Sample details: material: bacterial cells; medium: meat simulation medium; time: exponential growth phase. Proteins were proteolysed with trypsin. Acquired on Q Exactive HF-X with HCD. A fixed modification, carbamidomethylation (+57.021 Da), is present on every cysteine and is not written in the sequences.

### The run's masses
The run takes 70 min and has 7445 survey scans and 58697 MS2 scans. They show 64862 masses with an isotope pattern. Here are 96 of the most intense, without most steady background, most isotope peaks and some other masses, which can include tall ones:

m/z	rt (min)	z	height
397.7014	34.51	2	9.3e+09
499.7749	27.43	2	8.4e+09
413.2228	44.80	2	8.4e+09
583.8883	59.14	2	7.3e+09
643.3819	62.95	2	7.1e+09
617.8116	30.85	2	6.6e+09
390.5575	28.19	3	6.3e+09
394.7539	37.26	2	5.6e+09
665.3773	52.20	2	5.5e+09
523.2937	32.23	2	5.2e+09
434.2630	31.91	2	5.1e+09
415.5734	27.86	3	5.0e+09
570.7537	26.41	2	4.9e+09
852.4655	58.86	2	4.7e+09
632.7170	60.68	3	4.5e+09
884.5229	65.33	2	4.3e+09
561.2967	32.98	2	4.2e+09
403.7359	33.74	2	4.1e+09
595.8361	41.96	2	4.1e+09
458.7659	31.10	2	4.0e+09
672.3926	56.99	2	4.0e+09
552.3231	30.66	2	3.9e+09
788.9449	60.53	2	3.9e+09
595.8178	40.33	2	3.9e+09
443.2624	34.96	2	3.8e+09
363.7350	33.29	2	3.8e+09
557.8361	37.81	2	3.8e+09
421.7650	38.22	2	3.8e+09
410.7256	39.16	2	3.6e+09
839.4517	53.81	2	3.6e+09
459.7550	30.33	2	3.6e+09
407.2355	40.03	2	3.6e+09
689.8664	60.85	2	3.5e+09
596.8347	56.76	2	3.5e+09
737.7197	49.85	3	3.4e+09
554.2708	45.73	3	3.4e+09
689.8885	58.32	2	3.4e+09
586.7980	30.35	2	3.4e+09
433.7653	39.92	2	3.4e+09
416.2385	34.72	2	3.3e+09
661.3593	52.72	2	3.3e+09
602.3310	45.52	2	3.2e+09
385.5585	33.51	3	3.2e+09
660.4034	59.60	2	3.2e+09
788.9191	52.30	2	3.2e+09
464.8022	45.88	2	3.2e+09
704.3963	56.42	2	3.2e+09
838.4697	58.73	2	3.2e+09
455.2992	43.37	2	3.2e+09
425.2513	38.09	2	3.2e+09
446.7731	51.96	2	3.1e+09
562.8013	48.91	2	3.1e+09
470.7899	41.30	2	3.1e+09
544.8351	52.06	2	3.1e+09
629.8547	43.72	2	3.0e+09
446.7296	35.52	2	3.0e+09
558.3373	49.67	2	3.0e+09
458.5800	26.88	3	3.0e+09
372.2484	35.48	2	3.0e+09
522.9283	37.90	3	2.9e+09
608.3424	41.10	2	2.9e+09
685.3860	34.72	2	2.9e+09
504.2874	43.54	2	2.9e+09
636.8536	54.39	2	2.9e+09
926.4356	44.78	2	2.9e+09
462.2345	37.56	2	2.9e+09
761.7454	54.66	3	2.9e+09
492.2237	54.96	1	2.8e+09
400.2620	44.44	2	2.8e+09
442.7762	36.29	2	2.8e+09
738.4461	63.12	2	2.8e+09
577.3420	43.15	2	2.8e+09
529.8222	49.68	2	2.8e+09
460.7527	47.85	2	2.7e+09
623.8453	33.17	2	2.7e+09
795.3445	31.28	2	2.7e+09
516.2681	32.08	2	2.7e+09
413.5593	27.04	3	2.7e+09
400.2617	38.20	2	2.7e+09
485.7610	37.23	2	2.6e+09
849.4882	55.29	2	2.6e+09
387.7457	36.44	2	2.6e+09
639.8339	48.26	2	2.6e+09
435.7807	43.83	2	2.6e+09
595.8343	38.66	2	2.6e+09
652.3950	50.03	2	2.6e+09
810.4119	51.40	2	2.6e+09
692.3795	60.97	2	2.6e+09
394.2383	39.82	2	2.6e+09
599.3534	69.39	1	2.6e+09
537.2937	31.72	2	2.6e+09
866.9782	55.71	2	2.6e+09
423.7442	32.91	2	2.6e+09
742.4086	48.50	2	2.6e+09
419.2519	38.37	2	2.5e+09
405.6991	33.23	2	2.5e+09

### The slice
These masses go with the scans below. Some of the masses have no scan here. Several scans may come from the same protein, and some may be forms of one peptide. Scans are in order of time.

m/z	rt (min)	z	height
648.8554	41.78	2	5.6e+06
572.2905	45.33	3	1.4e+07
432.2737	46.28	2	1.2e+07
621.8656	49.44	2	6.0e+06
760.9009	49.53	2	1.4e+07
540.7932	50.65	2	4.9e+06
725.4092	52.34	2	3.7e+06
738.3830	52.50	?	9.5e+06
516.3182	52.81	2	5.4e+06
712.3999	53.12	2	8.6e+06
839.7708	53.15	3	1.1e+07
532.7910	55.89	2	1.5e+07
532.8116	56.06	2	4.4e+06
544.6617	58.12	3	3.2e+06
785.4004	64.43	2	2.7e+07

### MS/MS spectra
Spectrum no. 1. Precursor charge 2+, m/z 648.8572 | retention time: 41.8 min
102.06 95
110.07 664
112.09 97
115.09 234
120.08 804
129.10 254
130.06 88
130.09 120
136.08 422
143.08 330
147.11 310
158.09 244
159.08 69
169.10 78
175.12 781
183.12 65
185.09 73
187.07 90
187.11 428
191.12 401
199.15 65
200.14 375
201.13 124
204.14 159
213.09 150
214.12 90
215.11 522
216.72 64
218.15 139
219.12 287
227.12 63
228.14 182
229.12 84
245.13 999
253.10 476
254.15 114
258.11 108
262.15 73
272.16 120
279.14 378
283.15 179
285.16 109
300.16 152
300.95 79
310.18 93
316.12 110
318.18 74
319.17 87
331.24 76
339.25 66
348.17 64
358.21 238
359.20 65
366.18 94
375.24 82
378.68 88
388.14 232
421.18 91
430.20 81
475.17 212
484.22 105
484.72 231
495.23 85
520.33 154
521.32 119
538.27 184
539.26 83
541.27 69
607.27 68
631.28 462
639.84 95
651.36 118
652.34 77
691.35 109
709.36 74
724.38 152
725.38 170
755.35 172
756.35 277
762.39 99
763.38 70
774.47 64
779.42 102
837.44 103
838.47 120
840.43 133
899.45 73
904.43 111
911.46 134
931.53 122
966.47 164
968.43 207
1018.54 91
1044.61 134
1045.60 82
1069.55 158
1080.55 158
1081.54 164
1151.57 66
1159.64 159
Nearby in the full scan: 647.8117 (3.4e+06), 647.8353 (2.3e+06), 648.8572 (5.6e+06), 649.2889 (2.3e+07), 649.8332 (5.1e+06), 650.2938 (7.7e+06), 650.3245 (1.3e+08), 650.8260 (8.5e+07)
Assignment: HDIETLQELAK
Estimated confidence: 0.90
Competing matches: none close
Source protein: Protein kinase domain-containing protein (CNY62_05560, A0A291KG47)
Peak assignments: y1 at 147.11; y2 at 218.15; y3 at 331.24; y8 at 931.53; y9 at 1044.61; y10 at 1159.64; b2 at 253.10; b3 at 366.18; b4 at 495.23; b6 at 709.36; b8 at 966.47; y1-H2O at 129.10; y1-NH3 at 130.09; y2-H2O at 200.14; y2-NH3 at 201.13; b3-H2O at 348.17; b6-H2O at 691.35; precursor-H2O²⁺ at 639.84; immonium E at 102.06; immonium H at 110.07
Apparently also in the isolation window: FASDVQLGYNGK, 2+, precursor 649.83. Ions: y2 at 204.14; b2 at 219.12; y3 at 318.18; b4 at 421.18; y5 at 538.27; y6 at 651.36; y10 at 1080.55

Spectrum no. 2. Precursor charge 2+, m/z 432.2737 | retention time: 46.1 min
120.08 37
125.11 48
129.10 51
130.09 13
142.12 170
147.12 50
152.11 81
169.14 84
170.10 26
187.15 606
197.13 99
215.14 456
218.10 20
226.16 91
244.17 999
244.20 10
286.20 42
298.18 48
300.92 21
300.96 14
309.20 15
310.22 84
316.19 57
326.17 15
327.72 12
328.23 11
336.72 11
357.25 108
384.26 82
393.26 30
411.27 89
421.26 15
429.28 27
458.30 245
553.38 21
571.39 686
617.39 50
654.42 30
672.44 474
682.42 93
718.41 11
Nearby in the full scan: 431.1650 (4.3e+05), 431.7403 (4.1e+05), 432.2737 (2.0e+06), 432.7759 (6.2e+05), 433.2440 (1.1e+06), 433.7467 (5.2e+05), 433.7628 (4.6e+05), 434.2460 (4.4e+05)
Assignment: unknown

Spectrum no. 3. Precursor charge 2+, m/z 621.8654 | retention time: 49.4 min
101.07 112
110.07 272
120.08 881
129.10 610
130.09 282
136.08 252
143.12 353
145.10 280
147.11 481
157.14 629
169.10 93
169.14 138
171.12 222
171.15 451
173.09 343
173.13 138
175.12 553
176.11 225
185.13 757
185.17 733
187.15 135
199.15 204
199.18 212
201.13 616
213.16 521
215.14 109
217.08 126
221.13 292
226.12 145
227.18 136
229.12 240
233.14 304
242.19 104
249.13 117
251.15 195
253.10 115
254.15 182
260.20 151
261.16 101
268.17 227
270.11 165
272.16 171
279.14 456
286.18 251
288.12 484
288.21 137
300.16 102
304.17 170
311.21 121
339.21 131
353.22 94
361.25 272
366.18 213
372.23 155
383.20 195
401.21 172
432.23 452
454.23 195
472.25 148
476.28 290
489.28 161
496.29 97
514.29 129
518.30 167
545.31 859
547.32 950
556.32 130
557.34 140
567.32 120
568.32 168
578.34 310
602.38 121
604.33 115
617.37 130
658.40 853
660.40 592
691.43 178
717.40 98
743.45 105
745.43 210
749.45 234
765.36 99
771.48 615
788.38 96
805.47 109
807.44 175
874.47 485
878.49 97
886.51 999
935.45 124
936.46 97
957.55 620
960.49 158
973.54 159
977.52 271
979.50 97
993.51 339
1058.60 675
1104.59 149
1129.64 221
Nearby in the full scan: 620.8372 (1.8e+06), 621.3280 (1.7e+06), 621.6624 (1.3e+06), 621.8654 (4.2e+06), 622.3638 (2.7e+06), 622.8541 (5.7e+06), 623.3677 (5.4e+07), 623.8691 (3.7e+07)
Assignment: LATADLLIQER
Estimated confidence: 0.99
Competing matches: none close
Source protein: Protein kinase domain-containing protein (CNY62_05560, A0A291KG47)
Peak assignments: y1 at 175.12; y2 at 304.17; y3 at 432.23; y4 at 545.31; y5 at 658.40; y6 at 771.48; y7 at 886.51; y8 at 957.55; y9 at 1058.60; y10 at 1129.64; b2 at 185.13; b3 at 286.18; b5 at 472.25; y10-H2O²⁺ at 556.32; b3-H2O at 268.17; b4-H2O at 339.21; b5-H2O at 454.23; b6-H2O at 567.32; a2 at 157.14; internal-TAD-H2O at 270.11; internal-TAD at 288.12; internal-ADL at 300.16; internal-TADL at 401.21; immonium Q at 101.07

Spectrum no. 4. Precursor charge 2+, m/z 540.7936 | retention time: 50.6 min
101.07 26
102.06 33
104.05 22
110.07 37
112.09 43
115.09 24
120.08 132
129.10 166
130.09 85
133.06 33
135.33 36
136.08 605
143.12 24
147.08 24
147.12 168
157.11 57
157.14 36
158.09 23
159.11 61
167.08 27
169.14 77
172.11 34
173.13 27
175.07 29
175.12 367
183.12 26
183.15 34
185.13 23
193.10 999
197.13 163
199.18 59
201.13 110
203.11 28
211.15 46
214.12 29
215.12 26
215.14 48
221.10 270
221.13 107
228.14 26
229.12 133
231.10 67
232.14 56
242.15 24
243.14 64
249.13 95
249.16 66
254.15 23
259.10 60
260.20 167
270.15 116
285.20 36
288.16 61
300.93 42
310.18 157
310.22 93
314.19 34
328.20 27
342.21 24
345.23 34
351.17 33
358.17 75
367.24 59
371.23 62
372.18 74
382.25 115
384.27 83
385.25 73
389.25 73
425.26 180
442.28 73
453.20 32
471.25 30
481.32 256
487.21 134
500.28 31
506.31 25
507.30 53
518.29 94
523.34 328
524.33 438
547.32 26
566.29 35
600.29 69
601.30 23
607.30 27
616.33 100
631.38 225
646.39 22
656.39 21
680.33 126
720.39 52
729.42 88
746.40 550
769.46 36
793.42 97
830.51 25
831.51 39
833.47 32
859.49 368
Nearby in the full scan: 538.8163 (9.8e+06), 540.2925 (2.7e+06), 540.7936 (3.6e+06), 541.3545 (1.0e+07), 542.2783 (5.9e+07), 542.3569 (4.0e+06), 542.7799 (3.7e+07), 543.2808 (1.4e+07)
Assignment: SSIINLM(+15.99)MR
Estimated confidence: 0.45
Competing matches: SSIINLMM(+15.99)R (confidence 0.45)
The doubt is over which residue is modified.
Source protein: ABC transporter ATP-binding protein (exp, A0A1D2LNV4)
Peak assignments (best match): y1 at 175.12; y3 at 453.20; y4 at 566.29; y5 at 680.33; y6 at 793.42; b2 at 175.07; b3 at 288.16; y1-H2O at 157.11; y1-NH3 at 158.09; y5-CH4SO at 616.33; y6-CH4SO at 729.42; b3-H2O at 270.15; a2 at 147.08; immonium M at 104.05; immonium R-NH3 at 112.09

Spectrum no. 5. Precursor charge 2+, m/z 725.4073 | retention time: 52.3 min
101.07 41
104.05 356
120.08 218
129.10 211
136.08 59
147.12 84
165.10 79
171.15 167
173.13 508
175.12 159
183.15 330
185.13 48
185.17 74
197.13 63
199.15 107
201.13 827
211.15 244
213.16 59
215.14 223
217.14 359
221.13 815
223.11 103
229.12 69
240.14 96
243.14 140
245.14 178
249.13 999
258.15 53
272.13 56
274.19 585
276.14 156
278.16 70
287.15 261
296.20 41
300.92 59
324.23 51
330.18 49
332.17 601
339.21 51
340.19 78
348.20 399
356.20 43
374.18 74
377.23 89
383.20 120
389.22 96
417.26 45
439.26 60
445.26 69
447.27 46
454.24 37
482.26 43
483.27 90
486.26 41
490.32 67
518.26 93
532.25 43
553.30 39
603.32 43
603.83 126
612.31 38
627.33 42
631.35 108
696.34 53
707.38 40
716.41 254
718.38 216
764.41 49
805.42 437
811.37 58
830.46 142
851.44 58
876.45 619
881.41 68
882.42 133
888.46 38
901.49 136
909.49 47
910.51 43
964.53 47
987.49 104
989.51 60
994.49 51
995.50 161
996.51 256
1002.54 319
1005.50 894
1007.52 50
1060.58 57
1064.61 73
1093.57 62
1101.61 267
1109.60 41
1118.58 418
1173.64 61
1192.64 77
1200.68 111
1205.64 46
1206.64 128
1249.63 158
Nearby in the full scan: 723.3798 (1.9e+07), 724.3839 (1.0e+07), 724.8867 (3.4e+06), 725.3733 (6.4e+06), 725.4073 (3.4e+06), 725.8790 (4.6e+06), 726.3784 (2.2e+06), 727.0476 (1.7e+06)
Assignment: TFVVTANPEIVMK isolated at M+1
Estimated confidence: 0.99
Competing matches: none close
Source protein: Glycosyltransferase (CNY62_06940, A0A291BY00)
Peak assignments: y1 at 147.12; y2 at 278.16; y3 at 377.23; y4 at 490.32; y6 at 716.41; y7 at 830.46; y8 at 901.49; y9 at 1002.54; y10 at 1101.61; y11 at 1200.68; b2 at 249.13; b3 at 348.20; b4 at 447.27; y1-H2O at 129.10; a2 at 221.13; internal-PEI at 340.19; internal-PEIV at 439.26; internal-NPEI at 454.24; immonium M at 104.05; immonium F at 120.08

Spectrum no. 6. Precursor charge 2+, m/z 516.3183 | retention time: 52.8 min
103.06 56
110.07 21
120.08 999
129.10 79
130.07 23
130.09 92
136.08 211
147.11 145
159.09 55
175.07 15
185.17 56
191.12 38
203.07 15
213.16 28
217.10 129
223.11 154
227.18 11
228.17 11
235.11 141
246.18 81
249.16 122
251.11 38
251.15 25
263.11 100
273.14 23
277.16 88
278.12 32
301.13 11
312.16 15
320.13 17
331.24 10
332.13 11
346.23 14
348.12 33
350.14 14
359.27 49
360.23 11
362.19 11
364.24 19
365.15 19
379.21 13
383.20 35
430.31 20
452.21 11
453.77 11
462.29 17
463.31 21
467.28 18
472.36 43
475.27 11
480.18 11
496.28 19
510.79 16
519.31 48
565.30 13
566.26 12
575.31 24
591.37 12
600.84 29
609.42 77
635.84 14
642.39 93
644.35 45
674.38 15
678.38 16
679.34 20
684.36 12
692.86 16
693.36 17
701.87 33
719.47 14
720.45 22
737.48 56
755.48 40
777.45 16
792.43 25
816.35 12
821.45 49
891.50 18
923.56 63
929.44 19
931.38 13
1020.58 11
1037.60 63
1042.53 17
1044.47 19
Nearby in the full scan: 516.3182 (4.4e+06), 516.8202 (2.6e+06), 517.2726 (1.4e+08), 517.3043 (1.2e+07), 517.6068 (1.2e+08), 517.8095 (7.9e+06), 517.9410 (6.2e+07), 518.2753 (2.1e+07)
Assignment: LYIPDVAIK
Estimated confidence: 0.98
Competing matches: none close
Source protein: Protein kinase domain-containing protein (CNY62_05560, A0A291KG47)
Peak assignments: y1 at 147.11; y3 at 331.24; y4 at 430.31; y6 at 642.39; y7 at 755.48; b2 at 277.16; y1-H2O at 129.10; y1-NH3 at 130.09; a2 at 249.16; immonium Y at 136.08
Apparently also in the isolation window: FDSYNWQHLLVK, 3+, precursor 517.27. Ions: y2 at 246.18; b2 at 263.11; b3 at 350.14; y3 at 359.27; y4 at 472.36; y5 at 609.42; y6 at 737.48; y7 at 923.56; y8 at 1037.60

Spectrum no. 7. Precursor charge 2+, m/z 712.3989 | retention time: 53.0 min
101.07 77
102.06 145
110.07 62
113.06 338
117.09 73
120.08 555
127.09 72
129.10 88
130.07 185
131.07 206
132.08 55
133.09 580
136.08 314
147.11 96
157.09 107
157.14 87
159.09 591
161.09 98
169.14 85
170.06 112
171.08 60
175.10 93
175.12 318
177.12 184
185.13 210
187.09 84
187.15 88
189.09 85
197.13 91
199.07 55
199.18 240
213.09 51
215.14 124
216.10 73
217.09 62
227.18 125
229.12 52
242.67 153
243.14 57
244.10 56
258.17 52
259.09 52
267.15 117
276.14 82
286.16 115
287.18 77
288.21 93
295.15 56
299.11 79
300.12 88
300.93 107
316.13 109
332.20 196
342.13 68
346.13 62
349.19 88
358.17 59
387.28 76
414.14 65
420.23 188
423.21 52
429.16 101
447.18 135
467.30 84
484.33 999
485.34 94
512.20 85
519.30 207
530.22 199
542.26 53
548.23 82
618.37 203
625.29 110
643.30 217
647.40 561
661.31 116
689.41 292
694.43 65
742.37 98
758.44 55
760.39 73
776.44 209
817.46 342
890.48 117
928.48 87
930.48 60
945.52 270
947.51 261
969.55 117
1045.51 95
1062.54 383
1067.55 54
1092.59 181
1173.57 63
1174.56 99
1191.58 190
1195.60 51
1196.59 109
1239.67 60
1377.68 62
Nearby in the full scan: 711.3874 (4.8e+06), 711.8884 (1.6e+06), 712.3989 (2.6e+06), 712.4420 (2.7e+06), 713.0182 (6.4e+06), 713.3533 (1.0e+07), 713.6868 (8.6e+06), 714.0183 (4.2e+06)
Assignment: LAFFQQAVVASSR
Estimated confidence: 0.99
Competing matches: none close
Source protein: ABC transporter ATP-binding protein (exp, A0A1D2LNV4)
Peak assignments: y1 at 175.12; y3 at 349.19; y4 at 420.23; y5 at 519.30; y6 at 618.37; y7 at 689.41; y8 at 817.46; y9 at 945.52; y10 at 1092.59; y11 at 1239.67; b2 at 185.13; b3 at 332.20; a2 at 157.14; internal-FFQ at 423.21; immonium Q at 101.07; immonium F at 120.08
Apparently also in the isolation window: TSEETIVWEDGNEYPVIR, 3+, precursor 713.02. Ions: b2 at 189.09; y2 at 288.21; y3 at 387.28; b4 at 447.18; y4 at 484.33; b5 at 548.23; y5 at 647.40; b6 at 661.31; b7 at 760.39; y6 at 776.44; y7 at 890.48; y8 at 947.51; y9 at 1062.54; y10 at 1191.58

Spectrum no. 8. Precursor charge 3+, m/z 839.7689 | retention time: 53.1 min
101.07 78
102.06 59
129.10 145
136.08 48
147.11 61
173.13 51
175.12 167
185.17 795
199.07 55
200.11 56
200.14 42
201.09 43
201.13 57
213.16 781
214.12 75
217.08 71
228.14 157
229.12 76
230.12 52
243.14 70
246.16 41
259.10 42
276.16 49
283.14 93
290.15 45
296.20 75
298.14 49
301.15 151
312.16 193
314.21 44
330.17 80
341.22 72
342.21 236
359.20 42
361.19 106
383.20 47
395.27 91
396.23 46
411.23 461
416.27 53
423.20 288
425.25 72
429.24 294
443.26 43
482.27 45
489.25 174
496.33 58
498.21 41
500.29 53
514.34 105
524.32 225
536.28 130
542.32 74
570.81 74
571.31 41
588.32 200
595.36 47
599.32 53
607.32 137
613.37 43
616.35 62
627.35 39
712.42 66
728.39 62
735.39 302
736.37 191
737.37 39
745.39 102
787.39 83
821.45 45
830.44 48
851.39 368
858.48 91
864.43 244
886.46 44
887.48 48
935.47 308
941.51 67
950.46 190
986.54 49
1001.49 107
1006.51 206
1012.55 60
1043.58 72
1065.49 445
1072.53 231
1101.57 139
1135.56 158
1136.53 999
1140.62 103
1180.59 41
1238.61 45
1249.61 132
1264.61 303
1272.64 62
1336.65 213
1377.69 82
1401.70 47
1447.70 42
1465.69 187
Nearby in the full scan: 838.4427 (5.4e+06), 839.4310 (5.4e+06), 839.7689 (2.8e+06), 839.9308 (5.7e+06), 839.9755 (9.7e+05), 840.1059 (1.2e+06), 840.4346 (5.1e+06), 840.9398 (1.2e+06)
Assignment: LKNENLTQAQIEEAAEFVQADR
Estimated confidence: 0.99
Competing matches: none close
Source protein: ABC transporter ATP-binding protein (exp, A0A1D2LNV4)
Peak assignments: y1 at 175.12; y2 at 290.15; y3 at 361.19; y4 at 489.25; y5 at 588.32; y6 at 735.39; y7 at 864.43; y8 at 935.47; y9 at 1006.51; y10 at 1135.56; y11 at 1264.61; y12 at 1377.69; b5 at 599.32; b6 at 712.42; b8 at 941.51; b9 at 1012.55; b10 at 1140.62; b10²⁺ at 570.81; b11²⁺ at 627.35; y6-H2O²⁺ at 359.20; y19-H2O²⁺ at 1072.53; internal-TQA-H2O at 283.14; internal-TQA at 301.15; immonium Q at 101.07; immonium E at 102.06
Apparently also in the isolation window: LVESIADVDEAIM(+15.99)EK, 2+, precursor 839.42. Ions: y1 at 147.11; b2 at 213.16; y2 at 276.16; b3 at 342.21; y3 at 423.20; b4 at 429.24; y4 at 536.28; b5 at 542.32; y5 at 607.32; b6 at 613.37; b7 at 728.39; y7 at 851.39; y8 at 950.46; y9 at 1065.49; y10 at 1136.53; y11 at 1249.61; y12 at 1336.65; y13 at 1465.69

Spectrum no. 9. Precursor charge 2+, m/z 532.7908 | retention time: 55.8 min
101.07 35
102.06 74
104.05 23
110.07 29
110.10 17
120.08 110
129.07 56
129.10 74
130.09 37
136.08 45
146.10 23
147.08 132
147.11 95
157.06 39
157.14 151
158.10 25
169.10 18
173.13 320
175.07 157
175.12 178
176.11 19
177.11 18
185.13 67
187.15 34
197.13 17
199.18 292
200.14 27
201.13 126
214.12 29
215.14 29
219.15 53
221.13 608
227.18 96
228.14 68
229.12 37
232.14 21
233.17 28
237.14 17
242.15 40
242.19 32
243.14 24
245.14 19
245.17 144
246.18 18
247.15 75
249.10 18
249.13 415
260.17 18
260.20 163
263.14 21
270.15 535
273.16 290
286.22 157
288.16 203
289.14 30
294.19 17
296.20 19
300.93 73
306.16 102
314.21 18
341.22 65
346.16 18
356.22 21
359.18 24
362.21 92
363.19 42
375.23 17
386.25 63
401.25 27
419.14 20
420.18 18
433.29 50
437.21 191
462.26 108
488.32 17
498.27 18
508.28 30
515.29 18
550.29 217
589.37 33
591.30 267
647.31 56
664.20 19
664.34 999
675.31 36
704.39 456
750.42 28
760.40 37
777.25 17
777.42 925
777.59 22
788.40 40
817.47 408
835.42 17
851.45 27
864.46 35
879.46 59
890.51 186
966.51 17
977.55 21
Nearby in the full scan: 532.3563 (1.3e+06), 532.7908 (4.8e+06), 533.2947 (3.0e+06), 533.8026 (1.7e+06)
Assignment: SSIINLMMR
Estimated confidence: 0.99
Competing matches: none close
Source protein: ABC transporter ATP-binding protein (exp, A0A1D2LNV4)
Peak assignments: y1 at 175.12; y2 at 306.16; y3 at 437.21; y4 at 550.29; y5 at 664.34; y6 at 777.42; y7 at 890.51; y8 at 977.55; b2 at 175.07; b3 at 288.16; b4 at 401.25; b5 at 515.29; y1-NH3 at 158.10; y2-NH3 at 289.14; y3-NH3 at 420.18; y5-NH3 at 647.31; y6-NH3 at 760.40; b2-H2O at 157.06; b3-H2O at 270.15; b5-NH3 at 498.27; a2 at 147.08; internal-SII-H2O at 296.20; internal-SII at 314.21; internal-IIN at 341.22; internal-NLM at 359.18; immonium M at 104.05
Apparently also in the isolation window: TFIIEVMGR, 2+, precursor 533.30. Ions: y2 at 232.14; b2 at 249.13; b3 at 362.21; y3 at 363.19; y4 at 462.26; y5 at 591.30; y6 at 704.39; y7 at 817.47

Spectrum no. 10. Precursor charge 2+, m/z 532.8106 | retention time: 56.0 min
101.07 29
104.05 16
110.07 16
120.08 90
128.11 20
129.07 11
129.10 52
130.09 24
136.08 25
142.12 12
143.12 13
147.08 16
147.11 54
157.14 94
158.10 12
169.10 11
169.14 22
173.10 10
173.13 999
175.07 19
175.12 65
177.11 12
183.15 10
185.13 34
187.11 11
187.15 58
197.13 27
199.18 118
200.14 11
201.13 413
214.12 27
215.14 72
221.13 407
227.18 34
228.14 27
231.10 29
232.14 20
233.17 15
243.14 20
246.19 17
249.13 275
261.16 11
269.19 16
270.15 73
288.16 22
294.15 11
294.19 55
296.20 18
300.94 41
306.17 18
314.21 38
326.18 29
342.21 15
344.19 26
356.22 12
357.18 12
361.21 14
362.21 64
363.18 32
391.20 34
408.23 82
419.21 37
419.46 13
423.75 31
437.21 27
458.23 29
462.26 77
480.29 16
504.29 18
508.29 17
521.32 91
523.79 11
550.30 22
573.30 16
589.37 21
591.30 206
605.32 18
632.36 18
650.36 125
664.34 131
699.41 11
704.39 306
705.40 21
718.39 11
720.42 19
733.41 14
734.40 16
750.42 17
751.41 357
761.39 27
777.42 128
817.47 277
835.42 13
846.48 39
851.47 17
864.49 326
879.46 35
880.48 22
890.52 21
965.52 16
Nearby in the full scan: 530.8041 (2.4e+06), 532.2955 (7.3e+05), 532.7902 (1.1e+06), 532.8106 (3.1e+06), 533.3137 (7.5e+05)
Assignment: SLLTELNFK
Estimated confidence: 0.99
Competing matches: none close
Source protein: Protein kinase domain-containing protein (CNY62_05560, A0A291KG47)
Peak assignments: y1 at 147.11; y2 at 294.19; y3 at 408.23; y4 at 521.32; y4²⁺ at 261.16; y5 at 650.36; y6 at 751.41; y7 at 864.49; b2 at 201.13; b3 at 314.21; y1-H2O at 129.10; y1-NH3 at 130.09; y3-NH3 at 391.20; y4-NH3 at 504.29; y6-H2O at 733.41; y7-H2O at 846.48; y7-H2O²⁺ at 423.75; y8-H2O²⁺ at 480.29; b3-H2O at 296.20; a2 at 173.13; internal-LT-CO at 187.15; internal-LT-H2O at 197.13; internal-LL-CO at 199.18; internal-LN-CO at 200.14; internal-LT at 215.14; internal-LL at 227.18; internal-LN at 228.14; internal-TE at 231.10; internal-EL at 243.14; internal-LTE-H2O at 326.18; internal-LTE at 344.19; internal-ELN at 357.18; internal-TELN at 458.23; immonium F at 120.08
Apparently also in the isolation window: TFIIEVMGR, 2+, precursor 533.30. Ions: y1 at 175.12; y2 at 232.14; b2 at 249.13; b3 at 362.21; y4 at 462.26; y5 at 591.30; y6 at 704.39; y7 at 817.47

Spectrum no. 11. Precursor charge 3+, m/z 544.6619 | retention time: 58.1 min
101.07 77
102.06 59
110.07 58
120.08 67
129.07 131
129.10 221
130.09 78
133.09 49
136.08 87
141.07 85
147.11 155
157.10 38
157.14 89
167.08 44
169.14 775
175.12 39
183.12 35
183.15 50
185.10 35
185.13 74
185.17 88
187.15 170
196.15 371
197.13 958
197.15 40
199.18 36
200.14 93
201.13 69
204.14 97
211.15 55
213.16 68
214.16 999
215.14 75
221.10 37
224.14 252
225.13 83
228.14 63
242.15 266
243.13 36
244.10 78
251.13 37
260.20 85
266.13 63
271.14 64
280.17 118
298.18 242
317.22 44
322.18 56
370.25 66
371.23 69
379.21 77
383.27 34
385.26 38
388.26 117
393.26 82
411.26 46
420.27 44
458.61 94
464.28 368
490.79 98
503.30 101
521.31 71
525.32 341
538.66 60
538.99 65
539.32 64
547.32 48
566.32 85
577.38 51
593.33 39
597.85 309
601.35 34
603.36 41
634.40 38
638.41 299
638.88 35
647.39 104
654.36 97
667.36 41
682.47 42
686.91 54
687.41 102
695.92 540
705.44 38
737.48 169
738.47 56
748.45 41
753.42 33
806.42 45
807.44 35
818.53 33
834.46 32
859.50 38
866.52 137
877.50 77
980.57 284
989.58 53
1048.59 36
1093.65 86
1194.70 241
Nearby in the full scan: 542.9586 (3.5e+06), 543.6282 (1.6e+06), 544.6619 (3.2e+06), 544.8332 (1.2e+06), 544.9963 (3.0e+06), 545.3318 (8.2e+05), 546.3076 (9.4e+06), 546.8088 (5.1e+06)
Assignment: QLPVTINEVLHQLK
Estimated confidence: 0.99
Competing matches: none close
Source protein: Protein kinase domain-containing protein (CNY62_05560, A0A291KG47)
Peak assignments: y1 at 147.11; y2 at 260.20; y3 at 388.26; y4 at 525.32; y5 at 638.41; y6 at 737.48; y7 at 866.52; y8 at 980.57; y8²⁺ at 490.79; y9 at 1093.65; y9²⁺ at 547.32; y10 at 1194.70; y10²⁺ at 597.85; y11²⁺ at 647.39; y12²⁺ at 695.92; y12³⁺ at 464.28; b2 at 242.15; y1-H2O at 129.10; y1-NH3 at 130.09; y3-H2O at 370.25; y3-NH3 at 371.23; y11-NH3²⁺ at 638.88; y12-H2O²⁺ at 686.91; y12-NH3²⁺ at 687.41; b2-H2O at 224.14; b2-NH3 at 225.13; b3-NH3 at 322.18; b4-H2O at 420.27; b5-H2O at 521.31; b6-H2O at 634.40; b7-H2O at 748.45; a1 at 101.07; a2 at 214.16; precursor-H2O³⁺ at 538.66; precursor-NH3³⁺ at 538.99; internal-PV-CO at 169.14; internal-VT-H2O at 183.12; internal-LP-CO at 183.15; internal-VL-CO at 185.17; internal-TI-CO at 187.15; internal-PV at 197.13; internal-IN-CO at 200.14; internal-VT at 201.13; internal-LP at 211.15; internal-VL at 213.16; internal-TI at 215.14; internal-IN at 228.14; internal-NE at 244.10; internal-HQ at 266.13; internal-PVT-H2O at 280.17; internal-PVT at 298.18; internal-LHQ at 379.21; internal-LPVT at 411.26; internal-PVTINE at 654.36; immonium E at 102.06; immonium H at 110.07

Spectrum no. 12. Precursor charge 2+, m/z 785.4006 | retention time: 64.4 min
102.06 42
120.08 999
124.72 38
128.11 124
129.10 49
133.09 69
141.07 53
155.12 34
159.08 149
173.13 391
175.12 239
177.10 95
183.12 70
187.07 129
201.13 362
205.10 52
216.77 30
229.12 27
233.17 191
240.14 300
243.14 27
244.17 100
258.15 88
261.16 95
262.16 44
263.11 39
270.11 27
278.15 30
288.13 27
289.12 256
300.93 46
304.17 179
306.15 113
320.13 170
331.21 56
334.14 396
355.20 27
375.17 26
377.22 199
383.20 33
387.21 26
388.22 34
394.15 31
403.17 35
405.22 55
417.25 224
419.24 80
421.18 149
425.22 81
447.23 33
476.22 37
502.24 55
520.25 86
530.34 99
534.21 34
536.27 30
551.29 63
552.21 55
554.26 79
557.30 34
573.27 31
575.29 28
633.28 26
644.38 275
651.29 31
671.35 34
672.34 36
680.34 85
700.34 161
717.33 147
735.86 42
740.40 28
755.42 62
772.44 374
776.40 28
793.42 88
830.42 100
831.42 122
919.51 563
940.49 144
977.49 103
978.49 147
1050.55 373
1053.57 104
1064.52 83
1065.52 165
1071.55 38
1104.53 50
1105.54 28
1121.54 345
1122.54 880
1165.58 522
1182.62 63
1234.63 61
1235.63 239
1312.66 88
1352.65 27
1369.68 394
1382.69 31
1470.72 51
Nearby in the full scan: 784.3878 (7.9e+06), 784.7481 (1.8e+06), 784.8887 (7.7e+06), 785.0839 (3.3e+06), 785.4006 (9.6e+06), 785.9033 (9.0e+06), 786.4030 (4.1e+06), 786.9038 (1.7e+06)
Assignment: VTGFDMFQNLLER
Estimated confidence: 0.99
Competing matches: none close
Source protein: Glycosyltransferase (CNY62_06940, A0A291BY00)
Peak assignments: y1 at 175.12; y2 at 304.17; y3 at 417.25; y4 at 530.34; y5 at 644.38; y6 at 772.44; y7 at 919.51; y8 at 1050.55; y9 at 1165.58; y10 at 1312.66; y11 at 1369.68; y12 at 1470.72; y12²⁺ at 735.86; b2 at 201.13; b3 at 258.15; b4 at 405.22; b5 at 520.25; b6 at 651.29; y6-NH3 at 755.42; y11-NH3 at 1352.65; b2-H2O at 183.12; b3-H2O at 240.14; b4-H2O at 387.21; b5-H2O at 502.24; b6-H2O at 633.28; a2 at 173.13; a4 at 377.22; precursor-H2O²⁺ at 776.40; internal-TG-H2O at 141.07; internal-TG at 159.08; internal-GF-CO at 177.10; internal-GF at 205.10; internal-LE at 243.14; internal-FD at 263.11; internal-TGF at 306.15; internal-GFD at 320.13; internal-FDM at 394.15; internal-TGFD at 421.18; immonium E at 102.06; immonium F at 120.08
Apparently also in the isolation window: DAFLGSFLYEYSR, 2+, precursor 784.39. Ions: b2 at 187.07; b3 at 334.14; y3 at 425.22; b4 at 447.23; y4 at 554.26; y5 at 717.33; y6 at 830.42; y7 at 977.49; y8 at 1064.52; y9 at 1121.54; y10 at 1234.63

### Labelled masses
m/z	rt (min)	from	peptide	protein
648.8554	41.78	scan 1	HDIETLQELAK	Protein kinase domain-containing protein (A0A291KG47)
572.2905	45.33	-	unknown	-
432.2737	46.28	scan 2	unknown	-
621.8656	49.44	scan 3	LATADLLIQER	Protein kinase domain-containing protein (A0A291KG47)
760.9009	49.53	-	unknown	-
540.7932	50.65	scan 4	SSIINLM(+15.99)MR (site uncertain)	exp
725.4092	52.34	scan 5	TFVVTANPEIVMK isolated at M+1	Glycosyltransferase (A0A291BY00)
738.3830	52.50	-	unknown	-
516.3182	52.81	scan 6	LYIPDVAIK	Protein kinase domain-containing protein (A0A291KG47)
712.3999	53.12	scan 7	LAFFQQAVVASSR	exp
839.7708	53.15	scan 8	LKNENLTQAQIEEAAEFVQADR	exp
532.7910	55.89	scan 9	SSIINLMMR	exp
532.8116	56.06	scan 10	SLLTELNFK	Protein kinase domain-containing protein (A0A291KG47)
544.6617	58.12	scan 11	QLPVTINEVLHQLK	Protein kinase domain-containing protein (A0A291KG47)
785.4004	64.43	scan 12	VTGFDMFQNLLER	Glycosyltransferase (A0A291BY00)

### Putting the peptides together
- Scans 1, 3, 6, 10 and 11: 5 peptides of Protein kinase domain-containing protein (CNY62_05560, A0A291KG47). These scans cover residues 169-179, 203-211, 229-248 and 461-474 of its 563 residues.
- Scans 4, 7, 8 and 9: 3 peptides of ABC transporter ATP-binding protein (exp, A0A1D2LNV4). These scans cover residues 311-323, 390-398 and 446-467 of its 593 residues.
- Scans 5 and 12: 2 peptides of Glycosyltransferase (CNY62_06940, A0A291BY00). These scans cover residues 34-46 and 85-97 of its 243 residues.